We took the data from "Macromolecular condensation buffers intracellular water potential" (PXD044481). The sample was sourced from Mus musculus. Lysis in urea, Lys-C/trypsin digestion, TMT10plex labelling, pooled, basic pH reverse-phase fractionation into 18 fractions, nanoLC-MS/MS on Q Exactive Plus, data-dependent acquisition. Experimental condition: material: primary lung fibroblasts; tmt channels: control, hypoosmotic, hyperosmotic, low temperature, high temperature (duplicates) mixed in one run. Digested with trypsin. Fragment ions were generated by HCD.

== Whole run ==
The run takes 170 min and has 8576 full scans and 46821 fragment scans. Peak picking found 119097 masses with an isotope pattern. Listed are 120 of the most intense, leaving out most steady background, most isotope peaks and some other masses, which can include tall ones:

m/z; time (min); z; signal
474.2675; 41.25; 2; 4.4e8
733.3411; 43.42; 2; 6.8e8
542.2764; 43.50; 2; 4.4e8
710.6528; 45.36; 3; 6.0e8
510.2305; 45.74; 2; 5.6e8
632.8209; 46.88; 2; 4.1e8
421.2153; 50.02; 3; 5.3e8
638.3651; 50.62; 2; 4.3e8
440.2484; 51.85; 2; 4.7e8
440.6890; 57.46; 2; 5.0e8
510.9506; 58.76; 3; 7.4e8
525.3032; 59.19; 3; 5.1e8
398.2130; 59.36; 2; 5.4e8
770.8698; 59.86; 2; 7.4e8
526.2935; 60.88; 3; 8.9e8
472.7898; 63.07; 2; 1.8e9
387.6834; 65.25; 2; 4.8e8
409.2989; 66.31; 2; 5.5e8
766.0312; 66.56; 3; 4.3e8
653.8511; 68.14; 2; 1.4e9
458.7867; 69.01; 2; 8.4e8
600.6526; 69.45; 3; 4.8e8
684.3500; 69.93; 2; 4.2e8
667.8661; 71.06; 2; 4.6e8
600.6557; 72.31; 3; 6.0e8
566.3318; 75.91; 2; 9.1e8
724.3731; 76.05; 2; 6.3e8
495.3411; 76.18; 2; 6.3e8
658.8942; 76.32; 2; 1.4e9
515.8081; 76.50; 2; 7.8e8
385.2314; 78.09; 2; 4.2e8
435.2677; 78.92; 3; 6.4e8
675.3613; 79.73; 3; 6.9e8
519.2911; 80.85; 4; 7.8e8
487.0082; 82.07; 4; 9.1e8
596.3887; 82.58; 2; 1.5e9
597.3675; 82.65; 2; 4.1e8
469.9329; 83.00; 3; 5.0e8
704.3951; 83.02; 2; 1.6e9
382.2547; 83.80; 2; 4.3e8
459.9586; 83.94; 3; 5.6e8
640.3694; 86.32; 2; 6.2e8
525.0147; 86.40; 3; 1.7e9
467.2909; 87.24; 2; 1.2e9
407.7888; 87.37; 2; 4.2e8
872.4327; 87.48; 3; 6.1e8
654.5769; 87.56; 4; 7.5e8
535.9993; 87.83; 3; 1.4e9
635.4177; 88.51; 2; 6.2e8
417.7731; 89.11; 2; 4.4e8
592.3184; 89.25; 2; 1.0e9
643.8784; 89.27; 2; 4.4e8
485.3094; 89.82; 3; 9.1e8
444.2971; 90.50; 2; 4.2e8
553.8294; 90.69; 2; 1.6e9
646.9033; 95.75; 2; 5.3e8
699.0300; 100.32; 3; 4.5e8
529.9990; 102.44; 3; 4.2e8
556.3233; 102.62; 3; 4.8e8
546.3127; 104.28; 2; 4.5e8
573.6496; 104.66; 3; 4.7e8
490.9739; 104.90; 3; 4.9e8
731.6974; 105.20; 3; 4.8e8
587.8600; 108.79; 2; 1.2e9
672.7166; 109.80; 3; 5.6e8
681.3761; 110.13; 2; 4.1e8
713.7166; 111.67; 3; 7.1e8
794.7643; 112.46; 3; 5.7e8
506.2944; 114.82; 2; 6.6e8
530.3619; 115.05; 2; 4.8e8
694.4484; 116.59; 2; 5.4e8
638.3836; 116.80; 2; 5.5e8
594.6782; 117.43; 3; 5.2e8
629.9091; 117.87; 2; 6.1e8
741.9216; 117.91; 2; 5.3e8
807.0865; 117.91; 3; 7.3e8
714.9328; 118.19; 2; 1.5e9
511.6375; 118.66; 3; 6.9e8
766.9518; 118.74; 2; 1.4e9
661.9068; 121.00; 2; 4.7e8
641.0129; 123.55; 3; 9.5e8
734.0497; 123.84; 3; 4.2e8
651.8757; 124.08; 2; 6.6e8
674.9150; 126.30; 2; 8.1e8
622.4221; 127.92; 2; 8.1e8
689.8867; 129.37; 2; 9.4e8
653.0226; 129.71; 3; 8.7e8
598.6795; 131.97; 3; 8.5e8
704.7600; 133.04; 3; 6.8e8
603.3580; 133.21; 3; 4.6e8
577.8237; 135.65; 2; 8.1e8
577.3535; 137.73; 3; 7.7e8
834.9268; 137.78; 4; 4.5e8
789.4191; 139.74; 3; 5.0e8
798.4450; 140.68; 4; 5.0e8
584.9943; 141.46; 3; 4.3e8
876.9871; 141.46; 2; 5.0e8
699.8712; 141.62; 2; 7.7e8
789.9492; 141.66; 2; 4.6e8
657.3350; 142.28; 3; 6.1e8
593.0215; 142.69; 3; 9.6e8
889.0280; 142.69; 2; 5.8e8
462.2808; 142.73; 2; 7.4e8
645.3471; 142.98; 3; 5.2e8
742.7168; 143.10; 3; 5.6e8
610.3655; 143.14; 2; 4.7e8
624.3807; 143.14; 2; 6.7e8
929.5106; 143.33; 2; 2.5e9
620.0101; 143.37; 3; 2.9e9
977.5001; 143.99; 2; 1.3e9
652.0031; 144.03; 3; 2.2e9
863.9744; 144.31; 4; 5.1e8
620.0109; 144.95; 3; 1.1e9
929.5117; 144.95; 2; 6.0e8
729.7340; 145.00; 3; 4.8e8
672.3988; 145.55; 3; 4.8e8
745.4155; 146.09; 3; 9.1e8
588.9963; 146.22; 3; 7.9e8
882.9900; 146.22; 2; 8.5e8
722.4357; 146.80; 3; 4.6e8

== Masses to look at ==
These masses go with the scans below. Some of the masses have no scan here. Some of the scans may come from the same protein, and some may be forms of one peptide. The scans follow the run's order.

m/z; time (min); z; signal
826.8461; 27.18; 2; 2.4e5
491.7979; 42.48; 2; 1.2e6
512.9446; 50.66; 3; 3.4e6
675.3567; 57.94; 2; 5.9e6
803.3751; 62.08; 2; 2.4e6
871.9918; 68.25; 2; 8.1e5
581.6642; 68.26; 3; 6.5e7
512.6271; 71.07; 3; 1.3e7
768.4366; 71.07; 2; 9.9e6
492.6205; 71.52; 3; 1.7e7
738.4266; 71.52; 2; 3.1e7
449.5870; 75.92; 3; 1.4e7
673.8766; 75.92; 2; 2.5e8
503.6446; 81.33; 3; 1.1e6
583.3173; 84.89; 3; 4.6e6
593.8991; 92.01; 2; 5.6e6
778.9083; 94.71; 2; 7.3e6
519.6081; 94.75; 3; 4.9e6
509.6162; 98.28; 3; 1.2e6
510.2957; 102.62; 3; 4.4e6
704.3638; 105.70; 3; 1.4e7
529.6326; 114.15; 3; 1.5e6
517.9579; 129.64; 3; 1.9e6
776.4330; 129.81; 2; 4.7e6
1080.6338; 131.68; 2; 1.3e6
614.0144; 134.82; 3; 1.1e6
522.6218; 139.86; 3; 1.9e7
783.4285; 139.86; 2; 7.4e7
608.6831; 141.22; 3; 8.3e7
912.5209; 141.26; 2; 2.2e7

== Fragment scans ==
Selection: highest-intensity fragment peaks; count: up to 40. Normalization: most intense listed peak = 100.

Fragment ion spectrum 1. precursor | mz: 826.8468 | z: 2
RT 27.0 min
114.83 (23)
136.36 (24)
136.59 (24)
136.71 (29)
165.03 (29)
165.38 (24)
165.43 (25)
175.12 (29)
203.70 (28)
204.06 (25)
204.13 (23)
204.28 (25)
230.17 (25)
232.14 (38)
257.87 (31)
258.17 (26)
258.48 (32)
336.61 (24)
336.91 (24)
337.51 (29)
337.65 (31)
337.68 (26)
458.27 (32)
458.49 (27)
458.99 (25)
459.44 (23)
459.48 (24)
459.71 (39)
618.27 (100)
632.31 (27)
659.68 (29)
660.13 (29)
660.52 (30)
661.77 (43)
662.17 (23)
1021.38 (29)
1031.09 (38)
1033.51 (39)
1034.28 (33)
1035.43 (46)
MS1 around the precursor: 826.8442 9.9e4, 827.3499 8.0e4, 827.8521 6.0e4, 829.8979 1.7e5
Explained peaks: y1 +R at 175.12, y2 +G at 232.14, y5 +C[Carbamidomethyl]PE at 618.27, y9 at 1021.38, b4 at 632.31, b8 at 1035.43, cleaved tag at 230.17
Peptide call: [TMT6plex]-TGEDC[Carbamidomethyl]GADC[Carbamidomethyl]PEGR
Match confidence: 0.90

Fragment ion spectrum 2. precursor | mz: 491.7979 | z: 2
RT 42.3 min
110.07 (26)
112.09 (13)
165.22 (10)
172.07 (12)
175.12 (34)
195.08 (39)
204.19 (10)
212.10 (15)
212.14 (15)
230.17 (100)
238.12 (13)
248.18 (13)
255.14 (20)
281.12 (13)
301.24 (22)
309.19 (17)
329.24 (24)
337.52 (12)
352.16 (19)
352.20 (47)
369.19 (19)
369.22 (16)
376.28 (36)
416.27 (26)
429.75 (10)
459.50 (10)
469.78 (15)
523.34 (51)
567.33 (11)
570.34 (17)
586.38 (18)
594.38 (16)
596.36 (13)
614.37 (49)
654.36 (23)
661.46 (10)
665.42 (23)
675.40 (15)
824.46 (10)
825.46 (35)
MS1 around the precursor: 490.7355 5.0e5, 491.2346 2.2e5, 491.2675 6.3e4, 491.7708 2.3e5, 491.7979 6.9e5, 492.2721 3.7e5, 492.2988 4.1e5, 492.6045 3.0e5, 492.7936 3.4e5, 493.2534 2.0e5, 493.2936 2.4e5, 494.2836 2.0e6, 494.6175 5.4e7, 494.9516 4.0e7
Explained peaks: y1 +R at 175.12, y3 +PP at 369.22, y5 +PT at 567.33, y6 +S at 654.36, b1 +[TMT6plex]-V at 329.24, b2 +S at 416.27, b4 +PT at 614.37, y2-NH3 at 255.14, y3-NH3 at 352.20, b4-H2O at 596.36, a1 at 301.24, a4 at 586.38, immonium R-NH3 at 112.09, cleaved tag at 230.17
Peptide call: [TMT6plex]-VSPTPPR
Match confidence: 0.50

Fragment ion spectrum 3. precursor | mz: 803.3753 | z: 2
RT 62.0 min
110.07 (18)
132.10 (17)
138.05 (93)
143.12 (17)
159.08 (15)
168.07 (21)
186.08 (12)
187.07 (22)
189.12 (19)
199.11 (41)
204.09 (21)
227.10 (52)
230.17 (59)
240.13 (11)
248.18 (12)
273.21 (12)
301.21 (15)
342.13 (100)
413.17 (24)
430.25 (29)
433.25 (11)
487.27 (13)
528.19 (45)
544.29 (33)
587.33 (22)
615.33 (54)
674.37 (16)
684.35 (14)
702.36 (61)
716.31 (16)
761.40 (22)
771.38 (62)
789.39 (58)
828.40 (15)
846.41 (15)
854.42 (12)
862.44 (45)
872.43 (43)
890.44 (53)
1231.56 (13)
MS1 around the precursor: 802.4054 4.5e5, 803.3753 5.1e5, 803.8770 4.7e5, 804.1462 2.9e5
Explained peaks: y1 +I at 132.10, y2 +G at 189.12, y7 at 716.31, b1 +[TMT6plex]-A at 301.21, b2 +E at 430.25, b3 +G at 487.27, b4 +G at 544.29, b5 +A at 615.33, b6 +S at 702.36, b7 +S at 789.39, b8 +T at 890.44, b11 +PED at 1231.56, b6-H2O at 684.35, b7-H2O at 771.38, b8-H2O at 872.43, a1 at 273.21, a5 at 587.33, a6 at 674.37, a7 at 761.40, a8 at 862.44, internal AS at 159.08, internal EG at 187.07, internal TP at 199.11, internal PE at 227.10, internal PED at 342.13, internal PEDA at 413.17, internal PEDAD at 528.19, cleaved tag at 230.17
Peptide call: [TMT6plex]-AEGGASSTPEDADGI
Match confidence: 0.99

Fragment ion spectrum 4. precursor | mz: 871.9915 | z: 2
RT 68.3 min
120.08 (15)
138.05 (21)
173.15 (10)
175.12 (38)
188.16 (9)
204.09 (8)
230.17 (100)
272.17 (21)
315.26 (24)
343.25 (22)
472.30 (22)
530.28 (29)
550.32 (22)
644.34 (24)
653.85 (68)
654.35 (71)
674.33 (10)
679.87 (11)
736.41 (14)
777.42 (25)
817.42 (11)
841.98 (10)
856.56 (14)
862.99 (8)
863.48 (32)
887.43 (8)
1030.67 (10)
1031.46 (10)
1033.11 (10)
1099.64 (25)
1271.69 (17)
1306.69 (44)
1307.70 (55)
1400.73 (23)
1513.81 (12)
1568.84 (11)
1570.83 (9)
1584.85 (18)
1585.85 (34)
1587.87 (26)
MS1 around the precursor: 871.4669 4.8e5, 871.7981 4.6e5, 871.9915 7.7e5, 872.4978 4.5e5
Explained peaks: y1 +R at 175.12, y2 +P at 272.17, y5 +NK[TMT6plex]L at 856.56, y7 +NE at 1099.64, y7²⁺ at 550.32, y9 +GD at 1271.69, y10 +E at 1400.73, b1 +[TMT6plex]-I at 343.25, b2 +E at 472.30, b4 +GD at 644.34, b6 +NE at 887.43, b8²⁺ +NK[TMT6plex] at 679.87, b9²⁺ +L at 736.41, a1 at 315.26, precursor-H2O²⁺ at 862.99, precursor-NH3²⁺ at 863.48, cleaved tag at 230.17
Peptide call: [TMT6plex]-IEGDNENK[TMT6plex]LPR
Match confidence: 0.99

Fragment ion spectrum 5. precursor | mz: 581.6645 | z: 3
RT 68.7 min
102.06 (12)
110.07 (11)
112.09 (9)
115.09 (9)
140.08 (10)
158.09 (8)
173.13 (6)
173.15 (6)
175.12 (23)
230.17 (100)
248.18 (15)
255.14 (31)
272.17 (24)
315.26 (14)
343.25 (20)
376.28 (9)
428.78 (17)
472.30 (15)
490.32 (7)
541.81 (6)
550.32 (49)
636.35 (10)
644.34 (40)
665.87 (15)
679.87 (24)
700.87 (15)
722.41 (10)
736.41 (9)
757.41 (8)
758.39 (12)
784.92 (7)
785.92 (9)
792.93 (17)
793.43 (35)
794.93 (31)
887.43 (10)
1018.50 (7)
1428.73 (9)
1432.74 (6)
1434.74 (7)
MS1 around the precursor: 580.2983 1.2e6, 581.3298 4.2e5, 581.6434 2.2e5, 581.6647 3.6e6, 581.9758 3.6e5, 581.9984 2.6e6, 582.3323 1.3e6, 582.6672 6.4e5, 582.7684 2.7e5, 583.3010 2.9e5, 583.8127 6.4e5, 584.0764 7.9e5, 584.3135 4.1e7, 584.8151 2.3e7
Same neutral mass as scan 4, at another charge and at about the same time. The peaks in common include that scan's b2, b4, b6, b8²⁺, b9²⁺, y1, y2 and y7²⁺.
Explained peaks: y1 +R at 175.12, y2 +P at 272.17, y5²⁺ +NK[TMT6plex]L at 428.78, y7²⁺ +NE at 550.32, y9²⁺ +GD at 636.35, y10²⁺ +E at 700.87, b1 +[TMT6plex]-I at 343.25, b2 +E at 472.30, b4 +GD at 644.34, b5 +N at 758.39, b6 +E at 887.43, b8²⁺ +NK[TMT6plex] at 679.87, b9²⁺ +L at 736.41, y1-NH3 at 158.09, y2-NH3 at 255.14, y7-NH3²⁺ at 541.81, a1 at 315.26, immonium E at 102.06, immonium R-NH3 at 112.09, cleaved tag at 230.17
Peptide call: [TMT6plex]-IEGDNENK[TMT6plex]LPR
Match confidence: 0.99

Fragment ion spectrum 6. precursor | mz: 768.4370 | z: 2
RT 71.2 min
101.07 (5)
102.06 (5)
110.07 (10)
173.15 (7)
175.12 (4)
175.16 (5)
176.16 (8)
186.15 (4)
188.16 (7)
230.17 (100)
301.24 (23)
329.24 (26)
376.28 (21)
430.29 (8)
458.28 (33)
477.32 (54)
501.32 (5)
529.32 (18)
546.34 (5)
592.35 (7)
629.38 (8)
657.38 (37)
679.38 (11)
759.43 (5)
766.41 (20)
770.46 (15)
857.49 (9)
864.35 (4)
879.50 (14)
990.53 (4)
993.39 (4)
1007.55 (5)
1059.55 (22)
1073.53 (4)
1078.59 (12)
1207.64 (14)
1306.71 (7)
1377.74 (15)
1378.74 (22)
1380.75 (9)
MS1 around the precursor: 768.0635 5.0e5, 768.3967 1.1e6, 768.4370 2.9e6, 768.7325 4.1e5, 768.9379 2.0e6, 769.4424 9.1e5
Explained peaks: y1 +K[TMT6plex] at 376.28, y2 +T at 477.32, y3 +D at 592.35, y4 +S at 679.38, y5 +S at 766.41, y6 +L at 879.50, y7 +Q at 1007.55, y8 +A at 1078.59, y9 +E at 1207.64, b1 +[TMT6plex]-V at 329.24, b2 +E at 458.28, b3 +A at 529.32, b4 +Q at 657.38, b5 +L at 770.46, b6 +S at 857.49, b8 +SD at 1059.55, y7-NH3 at 990.53, a1 at 301.24, a2 at 430.29, a3 at 501.32, a4 at 629.38, precursor-H2O²⁺ at 759.43, immonium Q at 101.07, immonium E at 102.06, cleaved tag at 230.17
Peptide call: [TMT6plex]-VEAQLSSDTK[TMT6plex]
Match confidence: 0.99

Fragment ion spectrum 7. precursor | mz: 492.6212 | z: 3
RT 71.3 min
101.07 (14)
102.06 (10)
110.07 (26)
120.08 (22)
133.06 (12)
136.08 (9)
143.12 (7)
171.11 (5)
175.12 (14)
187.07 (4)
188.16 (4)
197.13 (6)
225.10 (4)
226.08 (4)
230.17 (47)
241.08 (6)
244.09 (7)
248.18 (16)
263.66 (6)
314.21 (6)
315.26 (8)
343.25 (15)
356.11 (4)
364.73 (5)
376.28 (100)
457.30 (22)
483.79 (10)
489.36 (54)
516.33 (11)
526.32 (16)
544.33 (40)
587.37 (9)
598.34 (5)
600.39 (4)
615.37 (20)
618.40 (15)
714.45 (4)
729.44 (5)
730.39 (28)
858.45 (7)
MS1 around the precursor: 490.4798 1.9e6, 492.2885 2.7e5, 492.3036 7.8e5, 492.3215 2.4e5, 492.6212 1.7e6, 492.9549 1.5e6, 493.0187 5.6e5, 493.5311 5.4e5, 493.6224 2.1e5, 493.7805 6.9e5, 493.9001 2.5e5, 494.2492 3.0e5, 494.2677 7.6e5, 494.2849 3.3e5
Explained peaks: y1 +K[TMT6plex] at 376.28, y2 +I at 489.36, y3 +E at 618.40, b1 +[TMT6plex]-I at 343.25, b2 +N at 457.30, b3 +S at 544.33, b4 +A at 615.37, b5 +D at 730.39, b6 +Q at 858.45, y3-H2O at 600.39, y4-NH3 at 729.44, y4-H2O²⁺ at 364.73, b3-H2O at 526.32, b4-NH3 at 598.34, a1 at 315.26, a3 at 516.33, a4 at 587.37, internal AD at 187.07, internal DQ at 244.09, immonium Q at 101.07, immonium E at 102.06, cleaved tag at 230.17
Peptide call: [TMT6plex]-INSADQEIK[TMT6plex]
Match confidence: 0.99

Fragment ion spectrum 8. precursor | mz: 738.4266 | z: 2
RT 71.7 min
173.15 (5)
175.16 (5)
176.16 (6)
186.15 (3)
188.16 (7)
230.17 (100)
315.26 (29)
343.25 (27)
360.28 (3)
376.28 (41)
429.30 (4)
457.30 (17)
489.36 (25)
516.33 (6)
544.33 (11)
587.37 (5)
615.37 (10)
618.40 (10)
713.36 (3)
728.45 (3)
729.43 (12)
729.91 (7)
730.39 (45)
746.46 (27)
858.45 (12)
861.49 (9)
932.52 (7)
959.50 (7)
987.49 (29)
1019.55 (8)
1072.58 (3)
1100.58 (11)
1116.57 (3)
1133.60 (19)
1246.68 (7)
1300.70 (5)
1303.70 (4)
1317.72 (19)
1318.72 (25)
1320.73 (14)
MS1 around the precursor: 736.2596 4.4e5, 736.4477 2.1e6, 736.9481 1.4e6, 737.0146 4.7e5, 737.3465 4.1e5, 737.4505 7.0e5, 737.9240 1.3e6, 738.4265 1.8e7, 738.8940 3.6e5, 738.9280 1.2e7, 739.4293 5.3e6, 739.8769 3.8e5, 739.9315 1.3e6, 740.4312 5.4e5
Same neutral mass as scan 7, at another charge and at about the same time. Recurring here: scan 7's b2, b3, b4, b5, b6, y1, y2 and y3.
Explained peaks: y1 +K[TMT6plex] at 376.28, y2 +I at 489.36, y3 +E at 618.40, y4 +Q at 746.46, y5 +D at 861.49, y6 +A at 932.52, y7 +S at 1019.55, y8 +N at 1133.60, b1 +[TMT6plex]-I at 343.25, b2 +N at 457.30, b3 +S at 544.33, b4 +A at 615.37, b5 +D at 730.39, b6 +Q at 858.45, b7 +E at 987.49, b8 +I at 1100.58, y4-H2O at 728.45, y8-NH3 at 1116.57, b5-NH3 at 713.36, a1 at 315.26, a2 at 429.30, a3 at 516.33, a4 at 587.37, a7 at 959.50, a8 at 1072.58, precursor-NH3²⁺ at 729.91, cleaved tag at 230.17
Peptide call: [TMT6plex]-INSADQEIK[TMT6plex]
Match confidence: 0.99

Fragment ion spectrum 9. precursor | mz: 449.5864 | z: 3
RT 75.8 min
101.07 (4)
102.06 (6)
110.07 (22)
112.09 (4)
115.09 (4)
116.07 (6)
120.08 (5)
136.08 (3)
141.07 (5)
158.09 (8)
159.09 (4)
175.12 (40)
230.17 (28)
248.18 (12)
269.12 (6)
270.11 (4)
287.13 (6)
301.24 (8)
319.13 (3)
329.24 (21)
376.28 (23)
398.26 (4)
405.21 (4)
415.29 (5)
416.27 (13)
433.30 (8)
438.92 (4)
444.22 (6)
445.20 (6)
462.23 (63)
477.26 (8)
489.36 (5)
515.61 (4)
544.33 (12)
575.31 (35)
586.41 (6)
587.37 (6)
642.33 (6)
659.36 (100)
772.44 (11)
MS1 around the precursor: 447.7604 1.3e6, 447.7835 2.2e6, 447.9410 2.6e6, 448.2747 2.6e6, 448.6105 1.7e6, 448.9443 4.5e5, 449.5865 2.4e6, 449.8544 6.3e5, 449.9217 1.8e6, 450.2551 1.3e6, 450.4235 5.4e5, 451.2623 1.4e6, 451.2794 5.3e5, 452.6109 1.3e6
Explained peaks: y1 +R at 175.12, y3 +TE at 405.21, y4 +G at 462.23, y5 +I at 575.31, b1 +[TMT6plex]-V at 329.24, b2 +S at 416.27, b3 +Q at 544.33, b4 +D at 659.36, b5 +L at 772.44, y1-NH3 at 158.09, y2-NH3 at 287.13, y4-H2O at 444.22, y4-NH3 at 445.20, b2-H2O at 398.26, b4-NH3 at 642.33, a1 at 301.24, immonium Q at 101.07, immonium E at 102.06, immonium R-NH3 at 112.09, cleaved tag at 230.17
Peptide call: [TMT6plex]-VSQDLIGTER
Match confidence: 0.99

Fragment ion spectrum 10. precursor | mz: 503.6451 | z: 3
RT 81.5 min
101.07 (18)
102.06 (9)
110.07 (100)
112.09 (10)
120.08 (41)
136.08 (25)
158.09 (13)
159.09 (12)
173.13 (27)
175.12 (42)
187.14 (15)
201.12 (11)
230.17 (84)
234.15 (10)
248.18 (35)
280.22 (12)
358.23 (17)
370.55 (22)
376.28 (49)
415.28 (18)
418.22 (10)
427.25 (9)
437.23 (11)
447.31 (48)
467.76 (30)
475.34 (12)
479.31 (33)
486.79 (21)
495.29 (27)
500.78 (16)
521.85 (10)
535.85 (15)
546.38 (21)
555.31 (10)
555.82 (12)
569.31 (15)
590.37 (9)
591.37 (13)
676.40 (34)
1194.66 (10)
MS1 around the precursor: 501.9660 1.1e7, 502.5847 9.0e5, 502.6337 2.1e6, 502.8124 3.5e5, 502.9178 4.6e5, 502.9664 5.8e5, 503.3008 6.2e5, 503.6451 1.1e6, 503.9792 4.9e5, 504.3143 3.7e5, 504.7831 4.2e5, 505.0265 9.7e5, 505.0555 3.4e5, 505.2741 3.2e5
Explained peaks: y1 +R at 175.12, b3²⁺ +[TMT6plex]-K[TMT6plex]LE at 415.28, b4²⁺ +Q at 479.31, b5²⁺ +L at 535.85, y1-NH3 at 158.09, immonium Q at 101.07, immonium E at 102.06, immonium R-NH3 at 112.09, immonium Y at 136.08, cleaved tag at 230.17
Peptide call: [TMT6plex]-K[TMT6plex]LEQLYTR
Match confidence: 0.99

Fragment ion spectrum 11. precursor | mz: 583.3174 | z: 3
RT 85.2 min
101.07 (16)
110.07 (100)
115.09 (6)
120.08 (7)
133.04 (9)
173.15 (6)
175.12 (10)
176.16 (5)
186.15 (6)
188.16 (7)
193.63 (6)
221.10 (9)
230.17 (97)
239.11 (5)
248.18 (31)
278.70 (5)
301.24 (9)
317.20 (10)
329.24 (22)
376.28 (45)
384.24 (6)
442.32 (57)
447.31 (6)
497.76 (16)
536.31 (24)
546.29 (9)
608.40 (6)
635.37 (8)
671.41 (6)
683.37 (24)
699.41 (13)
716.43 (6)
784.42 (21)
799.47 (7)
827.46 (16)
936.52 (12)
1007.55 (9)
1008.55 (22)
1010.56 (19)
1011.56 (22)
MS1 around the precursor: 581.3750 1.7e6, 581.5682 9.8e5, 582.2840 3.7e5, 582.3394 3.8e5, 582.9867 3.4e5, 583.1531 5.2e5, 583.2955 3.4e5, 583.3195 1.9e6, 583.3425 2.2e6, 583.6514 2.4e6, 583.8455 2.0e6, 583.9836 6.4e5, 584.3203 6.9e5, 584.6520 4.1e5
Explained peaks: y1 +K[TMT6plex] at 376.28, y2 +C[Carbamidomethyl] at 536.31, y3 +F at 683.37, y4 +T at 784.42, b1 +[TMT6plex]-V at 329.24, b2 +L at 442.32, b4 +PC[Carbamidomethyl] at 699.41, b5 +Q at 827.46, a1 at 301.24, a4 at 671.41, a5 at 799.47, internal HT-H2O at 221.10, internal HT at 239.11, immonium Q at 101.07, immonium H at 110.07, immonium F at 120.08, immonium C(cam) at 133.04, cleaved tag at 230.17
Peptide call: [TMT6plex]-VLPC[Carbamidomethyl]QHTFC[Carbamidomethyl]K[TMT6plex]
Match confidence: 0.99

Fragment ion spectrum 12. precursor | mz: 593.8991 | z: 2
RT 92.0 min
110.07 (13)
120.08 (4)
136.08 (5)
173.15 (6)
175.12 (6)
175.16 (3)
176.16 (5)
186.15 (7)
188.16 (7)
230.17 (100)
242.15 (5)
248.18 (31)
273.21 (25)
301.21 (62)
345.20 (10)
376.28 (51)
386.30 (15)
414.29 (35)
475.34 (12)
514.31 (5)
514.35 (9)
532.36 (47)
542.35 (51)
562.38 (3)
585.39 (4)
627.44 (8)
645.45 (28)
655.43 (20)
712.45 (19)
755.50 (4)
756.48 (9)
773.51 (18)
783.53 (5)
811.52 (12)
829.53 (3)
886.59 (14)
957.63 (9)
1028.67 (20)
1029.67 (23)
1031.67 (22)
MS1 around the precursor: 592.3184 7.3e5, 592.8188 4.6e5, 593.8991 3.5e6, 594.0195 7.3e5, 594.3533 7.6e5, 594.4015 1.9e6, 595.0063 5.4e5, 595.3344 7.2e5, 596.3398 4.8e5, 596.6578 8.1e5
Explained peaks: y1 +K[TMT6plex] at 376.28, y2 +V at 475.34, y3 +G at 532.36, y4 +I at 645.45, y5 +Q at 773.51, y6 +I at 886.59, b1 +[TMT6plex]-A at 301.21, b2 +I at 414.29, b3 +Q at 542.35, b4 +I at 655.43, b5 +G at 712.45, b6 +V at 811.52, y4-H2O at 627.44, y5-NH3 at 756.48, a1 at 273.21, a2 at 386.30, a3 at 514.35, a6 at 783.53, precursor-NH3²⁺ at 585.39, internal IQ at 242.15, cleaved tag at 230.17
Peptide call: [TMT6plex]-AIQIGVK[TMT6plex]
Match confidence: 0.99

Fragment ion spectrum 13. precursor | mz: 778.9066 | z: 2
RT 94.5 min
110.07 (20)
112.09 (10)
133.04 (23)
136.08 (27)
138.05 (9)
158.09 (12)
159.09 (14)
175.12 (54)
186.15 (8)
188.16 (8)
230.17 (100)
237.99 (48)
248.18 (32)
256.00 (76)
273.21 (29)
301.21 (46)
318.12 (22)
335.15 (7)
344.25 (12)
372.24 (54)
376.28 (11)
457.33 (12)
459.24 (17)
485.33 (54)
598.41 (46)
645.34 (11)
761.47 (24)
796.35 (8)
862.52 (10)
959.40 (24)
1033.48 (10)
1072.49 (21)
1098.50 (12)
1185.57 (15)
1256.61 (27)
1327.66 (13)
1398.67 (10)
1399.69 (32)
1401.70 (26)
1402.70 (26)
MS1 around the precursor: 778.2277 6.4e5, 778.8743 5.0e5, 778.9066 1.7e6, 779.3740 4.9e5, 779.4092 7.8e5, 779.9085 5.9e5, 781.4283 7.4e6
Explained peaks: y1 +R at 175.12, y2 +C[Carbamidomethyl] at 335.15, y6 at 796.35, y7 +Y at 959.40, y8 +I at 1072.49, y9 +L at 1185.57, y10 +A at 1256.61, b1 +[TMT6plex]-A at 301.21, b2 +A at 372.24, b3 +L at 485.33, b4 +I at 598.41, b5 +Y at 761.47, b6 +T at 862.52, y1-NH3 at 158.09, y2-NH3 at 318.12, a1 at 273.21, a2 at 344.25, a3 at 457.33, immonium R-NH3 at 112.09, immonium C(cam) at 133.04, immonium Y at 136.08, cleaved tag at 230.17
Peptide call: [TMT6plex]-AALIYTC[Carbamidomethyl]TVC[Carbamidomethyl]R
Match confidence: 0.99

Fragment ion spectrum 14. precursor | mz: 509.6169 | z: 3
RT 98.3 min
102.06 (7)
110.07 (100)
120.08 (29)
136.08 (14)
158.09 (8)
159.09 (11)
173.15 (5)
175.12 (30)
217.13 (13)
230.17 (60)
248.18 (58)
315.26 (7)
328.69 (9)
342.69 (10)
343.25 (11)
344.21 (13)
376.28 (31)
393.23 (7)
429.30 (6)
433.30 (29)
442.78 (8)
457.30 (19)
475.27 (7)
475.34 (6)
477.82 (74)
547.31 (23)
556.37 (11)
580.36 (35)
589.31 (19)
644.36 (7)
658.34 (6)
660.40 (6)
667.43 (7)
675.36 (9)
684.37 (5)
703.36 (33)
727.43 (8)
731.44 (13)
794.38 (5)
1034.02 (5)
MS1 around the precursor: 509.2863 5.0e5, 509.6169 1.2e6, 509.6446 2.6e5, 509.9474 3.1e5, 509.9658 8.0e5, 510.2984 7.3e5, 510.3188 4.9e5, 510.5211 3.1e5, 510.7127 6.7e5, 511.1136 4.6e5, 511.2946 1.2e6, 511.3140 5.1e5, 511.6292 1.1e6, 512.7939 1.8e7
Explained peaks: y1 +K[TMT6plex] at 376.28, y2 +G at 433.30, y3 +F at 580.36, y4 +F at 727.43, b3 +[TMT6plex]-TSG at 475.27, b4 +N at 589.31, b5 +N at 703.36, a5 at 675.36, immonium F at 120.08, cleaved tag at 230.17
Peptide call: [TMT6plex]-TSGNNPFFGK[TMT6plex]
Match confidence: 0.99
Apparently also in the isolation window: [TMT6plex]-YPGHLAAITLSR/3 at m/z 509.97, with y1 at 175.12, b3 at 547.31, y6 at 660.40, b4 at 684.37, y7 at 731.44

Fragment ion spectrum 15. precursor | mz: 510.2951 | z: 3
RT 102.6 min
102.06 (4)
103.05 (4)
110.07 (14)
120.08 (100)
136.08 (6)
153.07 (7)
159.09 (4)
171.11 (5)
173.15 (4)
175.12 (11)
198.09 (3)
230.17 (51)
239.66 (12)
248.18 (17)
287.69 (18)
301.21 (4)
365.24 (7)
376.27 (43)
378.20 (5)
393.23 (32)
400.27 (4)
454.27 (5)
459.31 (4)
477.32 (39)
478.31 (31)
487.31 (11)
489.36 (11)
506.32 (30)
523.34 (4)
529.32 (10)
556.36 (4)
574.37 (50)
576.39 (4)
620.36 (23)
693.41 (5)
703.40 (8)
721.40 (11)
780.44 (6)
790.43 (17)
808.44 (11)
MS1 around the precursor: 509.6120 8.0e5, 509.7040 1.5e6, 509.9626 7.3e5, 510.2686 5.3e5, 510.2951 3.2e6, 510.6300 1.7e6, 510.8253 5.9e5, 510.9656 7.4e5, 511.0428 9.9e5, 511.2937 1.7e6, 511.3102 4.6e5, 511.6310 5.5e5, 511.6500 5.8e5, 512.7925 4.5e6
Explained peaks: y1 +K[TMT6plex] at 376.27, y2 +T at 477.32, y3 +P at 574.37, y3²⁺ at 287.69, b1 +[TMT6plex]-Y at 393.23, b2 +I at 506.32, b3 +N at 620.36, b4 +T at 721.40, b5 +S at 808.44, y2-H2O at 459.31, y3-H2O at 556.36, b4-H2O at 703.40, b5-H2O at 790.43, a1 at 365.24, a4 at 693.41, a5 at 780.44, immonium F at 120.08, immonium Y at 136.08, cleaved tag at 230.17
Peptide call: [TMT6plex]-YINTSFPTK[TMT6plex]
Match confidence: 0.99

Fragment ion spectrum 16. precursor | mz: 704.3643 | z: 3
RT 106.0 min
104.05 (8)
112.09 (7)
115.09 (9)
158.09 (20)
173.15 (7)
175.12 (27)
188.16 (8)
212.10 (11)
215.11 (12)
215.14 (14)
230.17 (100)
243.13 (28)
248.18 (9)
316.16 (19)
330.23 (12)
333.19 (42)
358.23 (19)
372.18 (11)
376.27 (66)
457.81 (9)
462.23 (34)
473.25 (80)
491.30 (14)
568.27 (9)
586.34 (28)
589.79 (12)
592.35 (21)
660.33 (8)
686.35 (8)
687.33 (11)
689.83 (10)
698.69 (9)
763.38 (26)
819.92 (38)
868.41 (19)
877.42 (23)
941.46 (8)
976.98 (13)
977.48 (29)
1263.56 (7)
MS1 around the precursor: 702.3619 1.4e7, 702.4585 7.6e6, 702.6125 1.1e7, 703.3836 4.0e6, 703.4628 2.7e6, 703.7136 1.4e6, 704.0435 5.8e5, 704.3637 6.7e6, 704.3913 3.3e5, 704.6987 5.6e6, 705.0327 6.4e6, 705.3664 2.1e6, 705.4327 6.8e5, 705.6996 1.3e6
Explained peaks: y1 +K[TMT6plex] at 376.27, y2 +D at 491.30, y3 +T at 592.35, y12²⁺ at 763.38, y13²⁺ +L at 819.92, b1 +[TMT6plex]-Q at 358.23, b2 +D at 473.25, b3 +L at 586.34, a1 at 330.23, precursor-NH3³⁺ at 698.69, internal PN at 212.10, internal IT at 215.14, immonium M at 104.05, cleaved tag at 230.17
Peptide call: [TMT6plex]-QDLPNAMNAAEITDK[TMT6plex] plus a sodium ion in place of a proton (+21.982 Da), site not determined
Match confidence: 0.40

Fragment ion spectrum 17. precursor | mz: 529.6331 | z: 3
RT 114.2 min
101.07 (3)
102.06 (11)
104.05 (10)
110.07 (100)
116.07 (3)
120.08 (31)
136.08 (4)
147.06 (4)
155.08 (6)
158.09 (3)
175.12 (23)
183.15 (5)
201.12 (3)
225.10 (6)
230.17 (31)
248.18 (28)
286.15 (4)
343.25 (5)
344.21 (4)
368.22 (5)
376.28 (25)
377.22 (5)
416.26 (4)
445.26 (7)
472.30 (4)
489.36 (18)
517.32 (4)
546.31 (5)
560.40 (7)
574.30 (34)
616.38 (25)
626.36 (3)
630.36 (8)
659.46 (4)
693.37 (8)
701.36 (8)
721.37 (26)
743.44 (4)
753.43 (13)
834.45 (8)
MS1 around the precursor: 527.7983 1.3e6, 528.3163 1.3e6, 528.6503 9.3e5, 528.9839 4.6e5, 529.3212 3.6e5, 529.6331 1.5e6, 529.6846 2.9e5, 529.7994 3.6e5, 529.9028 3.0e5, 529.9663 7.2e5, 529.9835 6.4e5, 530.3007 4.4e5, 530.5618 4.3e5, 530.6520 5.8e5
Explained peaks: y1 +R at 175.12, y3 +LQ at 416.26, y5 +SL at 616.38, y6 +H at 753.43, y6²⁺ at 377.22, b1 +[TMT6plex]-N at 344.21, b2 +T at 445.26, b3 +E at 574.30, b4 +F at 721.37, b5 +I at 834.45, y1-NH3 at 158.09, y2-NH3 at 286.15, y6-H2O²⁺ at 368.22, a3 at 546.31, a4 at 693.37, internal SL at 201.12, internal HS at 225.10, immonium Q at 101.07, immonium E at 102.06, immonium H at 110.07, immonium F at 120.08, cleaved tag at 230.17
Peptide call: [TMT6plex]-NTEFIHSLLQR
Match confidence: 0.99

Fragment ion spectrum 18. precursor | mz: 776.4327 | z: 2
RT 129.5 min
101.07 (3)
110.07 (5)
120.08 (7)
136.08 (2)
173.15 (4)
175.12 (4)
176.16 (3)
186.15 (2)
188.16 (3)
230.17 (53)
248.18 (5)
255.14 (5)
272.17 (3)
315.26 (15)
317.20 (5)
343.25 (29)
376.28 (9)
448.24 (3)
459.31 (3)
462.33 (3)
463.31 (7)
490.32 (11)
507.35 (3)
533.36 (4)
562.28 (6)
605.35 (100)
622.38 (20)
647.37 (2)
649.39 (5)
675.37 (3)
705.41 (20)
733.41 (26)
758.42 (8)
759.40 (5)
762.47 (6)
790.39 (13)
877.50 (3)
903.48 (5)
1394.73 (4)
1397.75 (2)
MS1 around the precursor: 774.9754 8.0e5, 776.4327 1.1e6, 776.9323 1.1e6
Explained peaks: y1 +K[TMT6plex] at 376.28, y2 +S at 463.31, y3 +W at 649.39, y4 +L at 762.47, y5 +D at 877.50, b1 +[TMT6plex]-S at 317.20, b2 +M at 448.24, b3 +N at 562.28, b4 +I at 675.37, b5 +D at 790.39, b6 +L at 903.48, a4 at 647.37, cleaved tag at 230.17
Peptide call: [TMT6plex]-SMNIDLWSK[TMT6plex]
Match confidence: 0.99

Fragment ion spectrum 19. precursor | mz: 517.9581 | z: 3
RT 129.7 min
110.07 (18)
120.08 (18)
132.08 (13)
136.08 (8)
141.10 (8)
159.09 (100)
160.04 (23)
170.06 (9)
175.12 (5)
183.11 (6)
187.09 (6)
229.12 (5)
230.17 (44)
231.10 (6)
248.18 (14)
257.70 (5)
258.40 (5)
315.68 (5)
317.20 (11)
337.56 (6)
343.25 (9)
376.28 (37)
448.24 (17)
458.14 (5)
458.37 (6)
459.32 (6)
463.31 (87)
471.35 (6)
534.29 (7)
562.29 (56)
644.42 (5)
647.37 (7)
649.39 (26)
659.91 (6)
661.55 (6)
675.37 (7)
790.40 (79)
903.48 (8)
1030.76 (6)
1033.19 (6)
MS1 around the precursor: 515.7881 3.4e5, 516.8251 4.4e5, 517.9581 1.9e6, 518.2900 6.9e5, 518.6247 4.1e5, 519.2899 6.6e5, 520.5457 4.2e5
Same neutral mass as scan 18, in a different charge state and at about the same time. Recurring here: that scan's b2, b3, b4, b5, b6, y1, y2 and y3.
Explained peaks: y1 +K[TMT6plex] at 376.28, y2 +S at 463.31, y3 +W at 649.39, b1 +[TMT6plex]-S at 317.20, b2 +M at 448.24, b3 +N at 562.29, b4 +I at 675.37, b5 +D at 790.40, b6 +L at 903.48, a3 at 534.29, a4 at 647.37, internal ID at 229.12, immonium W at 159.09, cleaved tag at 230.17
Peptide call: [TMT6plex]-SMNIDLWSK[TMT6plex]
Match confidence: 0.99

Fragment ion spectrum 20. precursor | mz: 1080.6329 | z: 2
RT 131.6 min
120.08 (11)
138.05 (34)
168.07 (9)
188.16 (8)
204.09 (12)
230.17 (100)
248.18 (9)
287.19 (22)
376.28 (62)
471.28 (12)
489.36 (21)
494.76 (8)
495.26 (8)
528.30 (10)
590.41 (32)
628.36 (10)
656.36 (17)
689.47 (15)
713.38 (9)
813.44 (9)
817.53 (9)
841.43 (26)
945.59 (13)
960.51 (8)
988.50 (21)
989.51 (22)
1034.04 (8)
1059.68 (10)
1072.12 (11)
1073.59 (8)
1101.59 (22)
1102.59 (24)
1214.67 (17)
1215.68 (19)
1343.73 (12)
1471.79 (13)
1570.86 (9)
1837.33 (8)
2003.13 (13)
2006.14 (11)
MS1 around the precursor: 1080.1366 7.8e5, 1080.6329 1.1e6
Explained peaks: y1 +K[TMT6plex] at 376.28, y2 +L at 489.36, y3 +T at 590.41, y4 +V at 689.47, y5 +Q at 817.53, y6 +Q at 945.59, b1 +[TMT6plex]-G at 287.19, b3 +PS at 471.28, b4 +G at 528.30, b5 +Q at 656.36, b6 +G at 713.38, b7 +Q at 841.43, b8 +F at 988.50, b9 +L at 1101.59, b10 +I at 1214.67, a5 at 628.36, a7 at 813.44, a8 at 960.51, a9 at 1073.59, immonium F at 120.08, cleaved tag at 230.17, b8 13C at 989.51, b9 13C at 1102.59, b10 13C at 1215.68
Peptide call: [TMT6plex]-GPSGQGQFLIQQVTLK[TMT6plex] via the M+1 peak
Match confidence: 0.90

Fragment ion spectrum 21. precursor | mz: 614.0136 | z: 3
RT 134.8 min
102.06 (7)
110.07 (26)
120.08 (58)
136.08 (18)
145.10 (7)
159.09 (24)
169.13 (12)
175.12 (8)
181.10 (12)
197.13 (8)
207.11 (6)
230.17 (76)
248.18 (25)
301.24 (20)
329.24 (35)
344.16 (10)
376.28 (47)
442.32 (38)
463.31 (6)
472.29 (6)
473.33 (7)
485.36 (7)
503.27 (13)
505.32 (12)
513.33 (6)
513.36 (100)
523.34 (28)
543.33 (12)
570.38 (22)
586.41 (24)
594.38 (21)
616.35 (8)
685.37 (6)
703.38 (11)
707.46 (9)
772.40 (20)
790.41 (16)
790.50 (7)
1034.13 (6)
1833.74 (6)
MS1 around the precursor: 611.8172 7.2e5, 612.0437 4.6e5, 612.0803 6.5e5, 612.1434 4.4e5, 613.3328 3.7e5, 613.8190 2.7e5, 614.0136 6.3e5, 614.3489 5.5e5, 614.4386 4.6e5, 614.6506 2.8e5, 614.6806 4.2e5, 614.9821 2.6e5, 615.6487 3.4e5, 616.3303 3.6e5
Explained peaks: y1 +K[TMT6plex] at 376.28, y2 +F at 523.34, y3 +A at 594.38, y4 +L at 707.46, b3 +[TMT6plex]-DAS at 503.27, b4 +L at 616.35, b5 +S at 703.38, b6 +S at 790.41, y5-CH4SO at 790.50, b5-H2O at 685.37, b6-H2O at 772.40, internal PVM[Oxidation] at 344.16, immonium F at 120.08, cleaved tag at 230.17
Peptide call: [TMT6plex]-DASLSSPVM[Oxidation]LAFK[TMT6plex]
Match confidence: 0.99

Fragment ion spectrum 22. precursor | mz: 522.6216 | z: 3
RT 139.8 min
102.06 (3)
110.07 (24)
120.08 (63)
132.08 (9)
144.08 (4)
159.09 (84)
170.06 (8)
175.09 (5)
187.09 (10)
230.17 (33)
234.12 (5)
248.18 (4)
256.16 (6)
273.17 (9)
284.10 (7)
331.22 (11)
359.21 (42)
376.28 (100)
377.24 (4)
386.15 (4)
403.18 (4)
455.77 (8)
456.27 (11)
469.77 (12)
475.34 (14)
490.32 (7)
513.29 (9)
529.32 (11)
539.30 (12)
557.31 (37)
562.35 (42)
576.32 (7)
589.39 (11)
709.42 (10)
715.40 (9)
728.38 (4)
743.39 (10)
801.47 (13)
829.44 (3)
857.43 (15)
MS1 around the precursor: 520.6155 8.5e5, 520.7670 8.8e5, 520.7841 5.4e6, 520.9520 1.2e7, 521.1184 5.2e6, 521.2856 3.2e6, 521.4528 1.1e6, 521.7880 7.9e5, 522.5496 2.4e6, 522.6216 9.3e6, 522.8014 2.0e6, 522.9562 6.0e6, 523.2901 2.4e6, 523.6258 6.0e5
Explained peaks: y1 +K[TMT6plex] at 376.28, y2 +W at 562.35, y3 +F at 709.42, b1 +[TMT6plex]-E at 359.21, b2 +P at 456.27, b3 +T at 557.31, b4 +W at 743.39, b5 +N at 857.43, y2-NH3²⁺ at 273.17, b3-H2O at 539.30, a1 at 331.22, a3 at 529.32, a4 at 715.40, a5 at 829.44, immonium E at 102.06, immonium F at 120.08, immonium W at 159.09, cleaved tag at 230.17
Peptide call: [TMT6plex]-EPTWNFWK[TMT6plex]
Match confidence: 0.99

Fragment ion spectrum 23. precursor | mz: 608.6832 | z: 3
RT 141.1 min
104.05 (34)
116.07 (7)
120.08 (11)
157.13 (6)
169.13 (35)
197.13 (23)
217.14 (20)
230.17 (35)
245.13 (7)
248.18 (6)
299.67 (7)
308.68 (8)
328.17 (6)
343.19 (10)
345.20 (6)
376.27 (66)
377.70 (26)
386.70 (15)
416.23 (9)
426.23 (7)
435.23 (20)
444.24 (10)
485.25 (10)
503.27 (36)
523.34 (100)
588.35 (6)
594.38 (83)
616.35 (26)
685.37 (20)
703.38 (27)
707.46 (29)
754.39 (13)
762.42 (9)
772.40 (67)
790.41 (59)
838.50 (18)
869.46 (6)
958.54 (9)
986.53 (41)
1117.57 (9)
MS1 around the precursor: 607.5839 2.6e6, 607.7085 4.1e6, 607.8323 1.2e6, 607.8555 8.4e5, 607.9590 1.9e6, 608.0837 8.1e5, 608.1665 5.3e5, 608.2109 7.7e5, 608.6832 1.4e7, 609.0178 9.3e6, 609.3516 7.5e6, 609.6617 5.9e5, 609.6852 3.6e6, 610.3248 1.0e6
Relative to scan 21, this peptide measures about 15.99 Da lighter. The peaks in common include that scan's b3, b4, b5, b6, y1, y2, y3 and y4.
Explained peaks: y1 +K[TMT6plex] at 376.27, y2 +F at 523.34, y3 +A at 594.38, y4 +L at 707.46, y5 +M at 838.50, b1 +[TMT6plex]-D at 345.20, b2 +A at 416.23, b3 +S at 503.27, b4 +L at 616.35, b5 +S at 703.38, b6 +S at 790.41, b8 +PV at 986.53, b9 +M at 1117.57, b3-H2O at 485.25, b5-H2O at 685.37, b6-H2O at 772.40, b7-H2O at 869.46, a4 at 588.35, a6 at 762.42, a8 at 958.54, internal PV-CO at 169.13, internal PV at 197.13, internal ML-CO at 217.14, internal ML at 245.13, internal PVM at 328.17, immonium M at 104.05, immonium F at 120.08, cleaved tag at 230.17
Peptide call: [TMT6plex]-DASLSSPVMLAFK[TMT6plex]
Match confidence: 0.99

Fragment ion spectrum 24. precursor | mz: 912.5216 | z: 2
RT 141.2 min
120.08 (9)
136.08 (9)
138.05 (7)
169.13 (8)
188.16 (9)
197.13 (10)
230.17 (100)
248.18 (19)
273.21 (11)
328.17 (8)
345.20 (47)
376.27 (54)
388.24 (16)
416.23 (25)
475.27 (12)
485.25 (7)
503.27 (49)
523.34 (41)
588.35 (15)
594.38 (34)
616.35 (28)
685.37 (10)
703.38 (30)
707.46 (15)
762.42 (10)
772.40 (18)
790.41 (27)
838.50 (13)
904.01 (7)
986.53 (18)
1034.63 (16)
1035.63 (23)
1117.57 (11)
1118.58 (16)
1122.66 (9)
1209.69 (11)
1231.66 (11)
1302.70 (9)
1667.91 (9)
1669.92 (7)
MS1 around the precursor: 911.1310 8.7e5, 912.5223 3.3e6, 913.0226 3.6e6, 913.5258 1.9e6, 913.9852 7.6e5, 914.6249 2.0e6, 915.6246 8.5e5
Same neutral mass as scan 23, at another charge and at about the same time. The peaks in common include scan 23's b6, b8, b9, y1, y2, y3, y4 and y5.
Explained peaks: y1 +K[TMT6plex] at 376.27, y2 +F at 523.34, y3 +A at 594.38, y4 +L at 707.46, y5 +M at 838.50, y7 +PV at 1034.63, b1 +[TMT6plex]-D at 345.20, b2 +A at 416.23, b3 +S at 503.27, b4 +L at 616.35, b5 +S at 703.38, b6 +S at 790.41, b8 +PV at 986.53, b9 +M at 1117.57, b3-H2O at 485.25, b5-H2O at 685.37, b6-H2O at 772.40, a2 at 388.24, a3 at 475.27, a4 at 588.35, a6 at 762.42, internal PV-CO at 169.13, internal PV at 197.13, internal PVM at 328.17, immonium F at 120.08, cleaved tag at 230.17, b9 13C at 1118.58
Peptide call: [TMT6plex]-DASLSSPVMLAFK[TMT6plex]
Match confidence: 0.99

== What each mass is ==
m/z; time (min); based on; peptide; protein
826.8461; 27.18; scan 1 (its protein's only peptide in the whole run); [TMT6plex]-TGEDC[Carbamidomethyl]GADC[Carbamidomethyl]PEGR; Megf6 (rests on one peptide)
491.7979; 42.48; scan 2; [TMT6plex]-VSPTPPR (uncertain); Srebf2, if the peptide is right
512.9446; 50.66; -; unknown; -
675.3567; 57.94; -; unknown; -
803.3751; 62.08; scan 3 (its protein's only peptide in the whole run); [TMT6plex]-AEGGASSTPEDADGI; Rnf113a2 (rests on one peptide)
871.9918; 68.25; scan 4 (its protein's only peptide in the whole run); [TMT6plex]-IEGDNENK[TMT6plex]LPR; Fxr1 (rests on one peptide)
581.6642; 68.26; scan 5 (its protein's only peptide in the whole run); [TMT6plex]-IEGDNENK[TMT6plex]LPR; Fxr1 (rests on one peptide)
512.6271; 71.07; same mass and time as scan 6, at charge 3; [TMT6plex]-VEAQLSSDTK[TMT6plex]; Ikbip
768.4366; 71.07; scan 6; [TMT6plex]-VEAQLSSDTK[TMT6plex]; Ikbip
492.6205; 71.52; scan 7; [TMT6plex]-INSADQEIK[TMT6plex]; Ikbip
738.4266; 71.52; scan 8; [TMT6plex]-INSADQEIK[TMT6plex]; Ikbip
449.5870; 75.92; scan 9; [TMT6plex]-VSQDLIGTER; Ikbip
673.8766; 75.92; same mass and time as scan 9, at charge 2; [TMT6plex]-VSQDLIGTER; Ikbip
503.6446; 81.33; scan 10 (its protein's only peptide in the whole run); [TMT6plex]-K[TMT6plex]LEQLYTR; Dcun1d1 (rests on one peptide)
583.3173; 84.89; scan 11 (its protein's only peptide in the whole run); [TMT6plex]-VLPC[Carbamidomethyl]QHTFC[Carbamidomethyl]K[TMT6plex]; Sh3rf1 (or a close relative) (rests on one peptide)
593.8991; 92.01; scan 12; [TMT6plex]-AIQIGVK[TMT6plex]; Tatdn1
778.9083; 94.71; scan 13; [TMT6plex]-AALIYTC[Carbamidomethyl]TVC[Carbamidomethyl]R; Znf706
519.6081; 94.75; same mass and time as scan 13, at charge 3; [TMT6plex]-AALIYTC[Carbamidomethyl]TVC[Carbamidomethyl]R; Znf706
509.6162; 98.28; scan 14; [TMT6plex]-TSGNNPFFGK[TMT6plex]; Dop1b
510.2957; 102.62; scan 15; [TMT6plex]-YINTSFPTK[TMT6plex]; Tatdn1
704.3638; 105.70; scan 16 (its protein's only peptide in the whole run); [TMT6plex]-QDLPNAMNAAEITDK[TMT6plex] + a sodium ion in place of a proton (+21.982 Da) (site open) (only a guess); Arf1 (or a close relative), if the peptide is right (rests on one peptide)
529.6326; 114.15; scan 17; [TMT6plex]-NTEFIHSLLQR; Dop1b
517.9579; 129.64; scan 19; [TMT6plex]-SMNIDLWSK[TMT6plex]; Lrpprc
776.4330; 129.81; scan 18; [TMT6plex]-SMNIDLWSK[TMT6plex]; Lrpprc
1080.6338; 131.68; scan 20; [TMT6plex]-GPSGQGQFLIQQVTLK[TMT6plex] via the M+1 peak; Mogs
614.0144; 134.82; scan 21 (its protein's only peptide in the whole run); [TMT6plex]-DASLSSPVM[Oxidation]LAFK[TMT6plex]; Tsnax (rests on one peptide)
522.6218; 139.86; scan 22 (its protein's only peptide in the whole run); [TMT6plex]-EPTWNFWK[TMT6plex]; Gpx7 (rests on one peptide)
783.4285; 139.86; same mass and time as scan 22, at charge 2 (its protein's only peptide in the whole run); [TMT6plex]-EPTWNFWK[TMT6plex]; Gpx7 (rests on one peptide)
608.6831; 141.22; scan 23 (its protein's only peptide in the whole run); [TMT6plex]-DASLSSPVMLAFK[TMT6plex]; Tsnax (rests on one peptide)
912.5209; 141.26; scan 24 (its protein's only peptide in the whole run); [TMT6plex]-DASLSSPVMLAFK[TMT6plex]; Tsnax (rests on one peptide)

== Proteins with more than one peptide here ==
- Scans 6, 7, 8 and 9: 3 peptides of Inhibitor of nuclear factor kappa-B kinase-interacting protein (Ikbip, Q9DBZ1). These scans cover residues 185-193, 224-233 and 283-292 of its 373 residues.
- Scans 12 and 15: 2 peptides of Deoxyribonuclease TATDN1 (Tatdn1, Q6P8M1). These scans cover residues 39-45 and 237-245 of its 295 residues.
- Scans 14 and 17: 2 peptides of Protein DOP1B (Dop1b, Q3UHQ6). These scans cover residues 838-847 and 1368-1378 of its 2295 residues.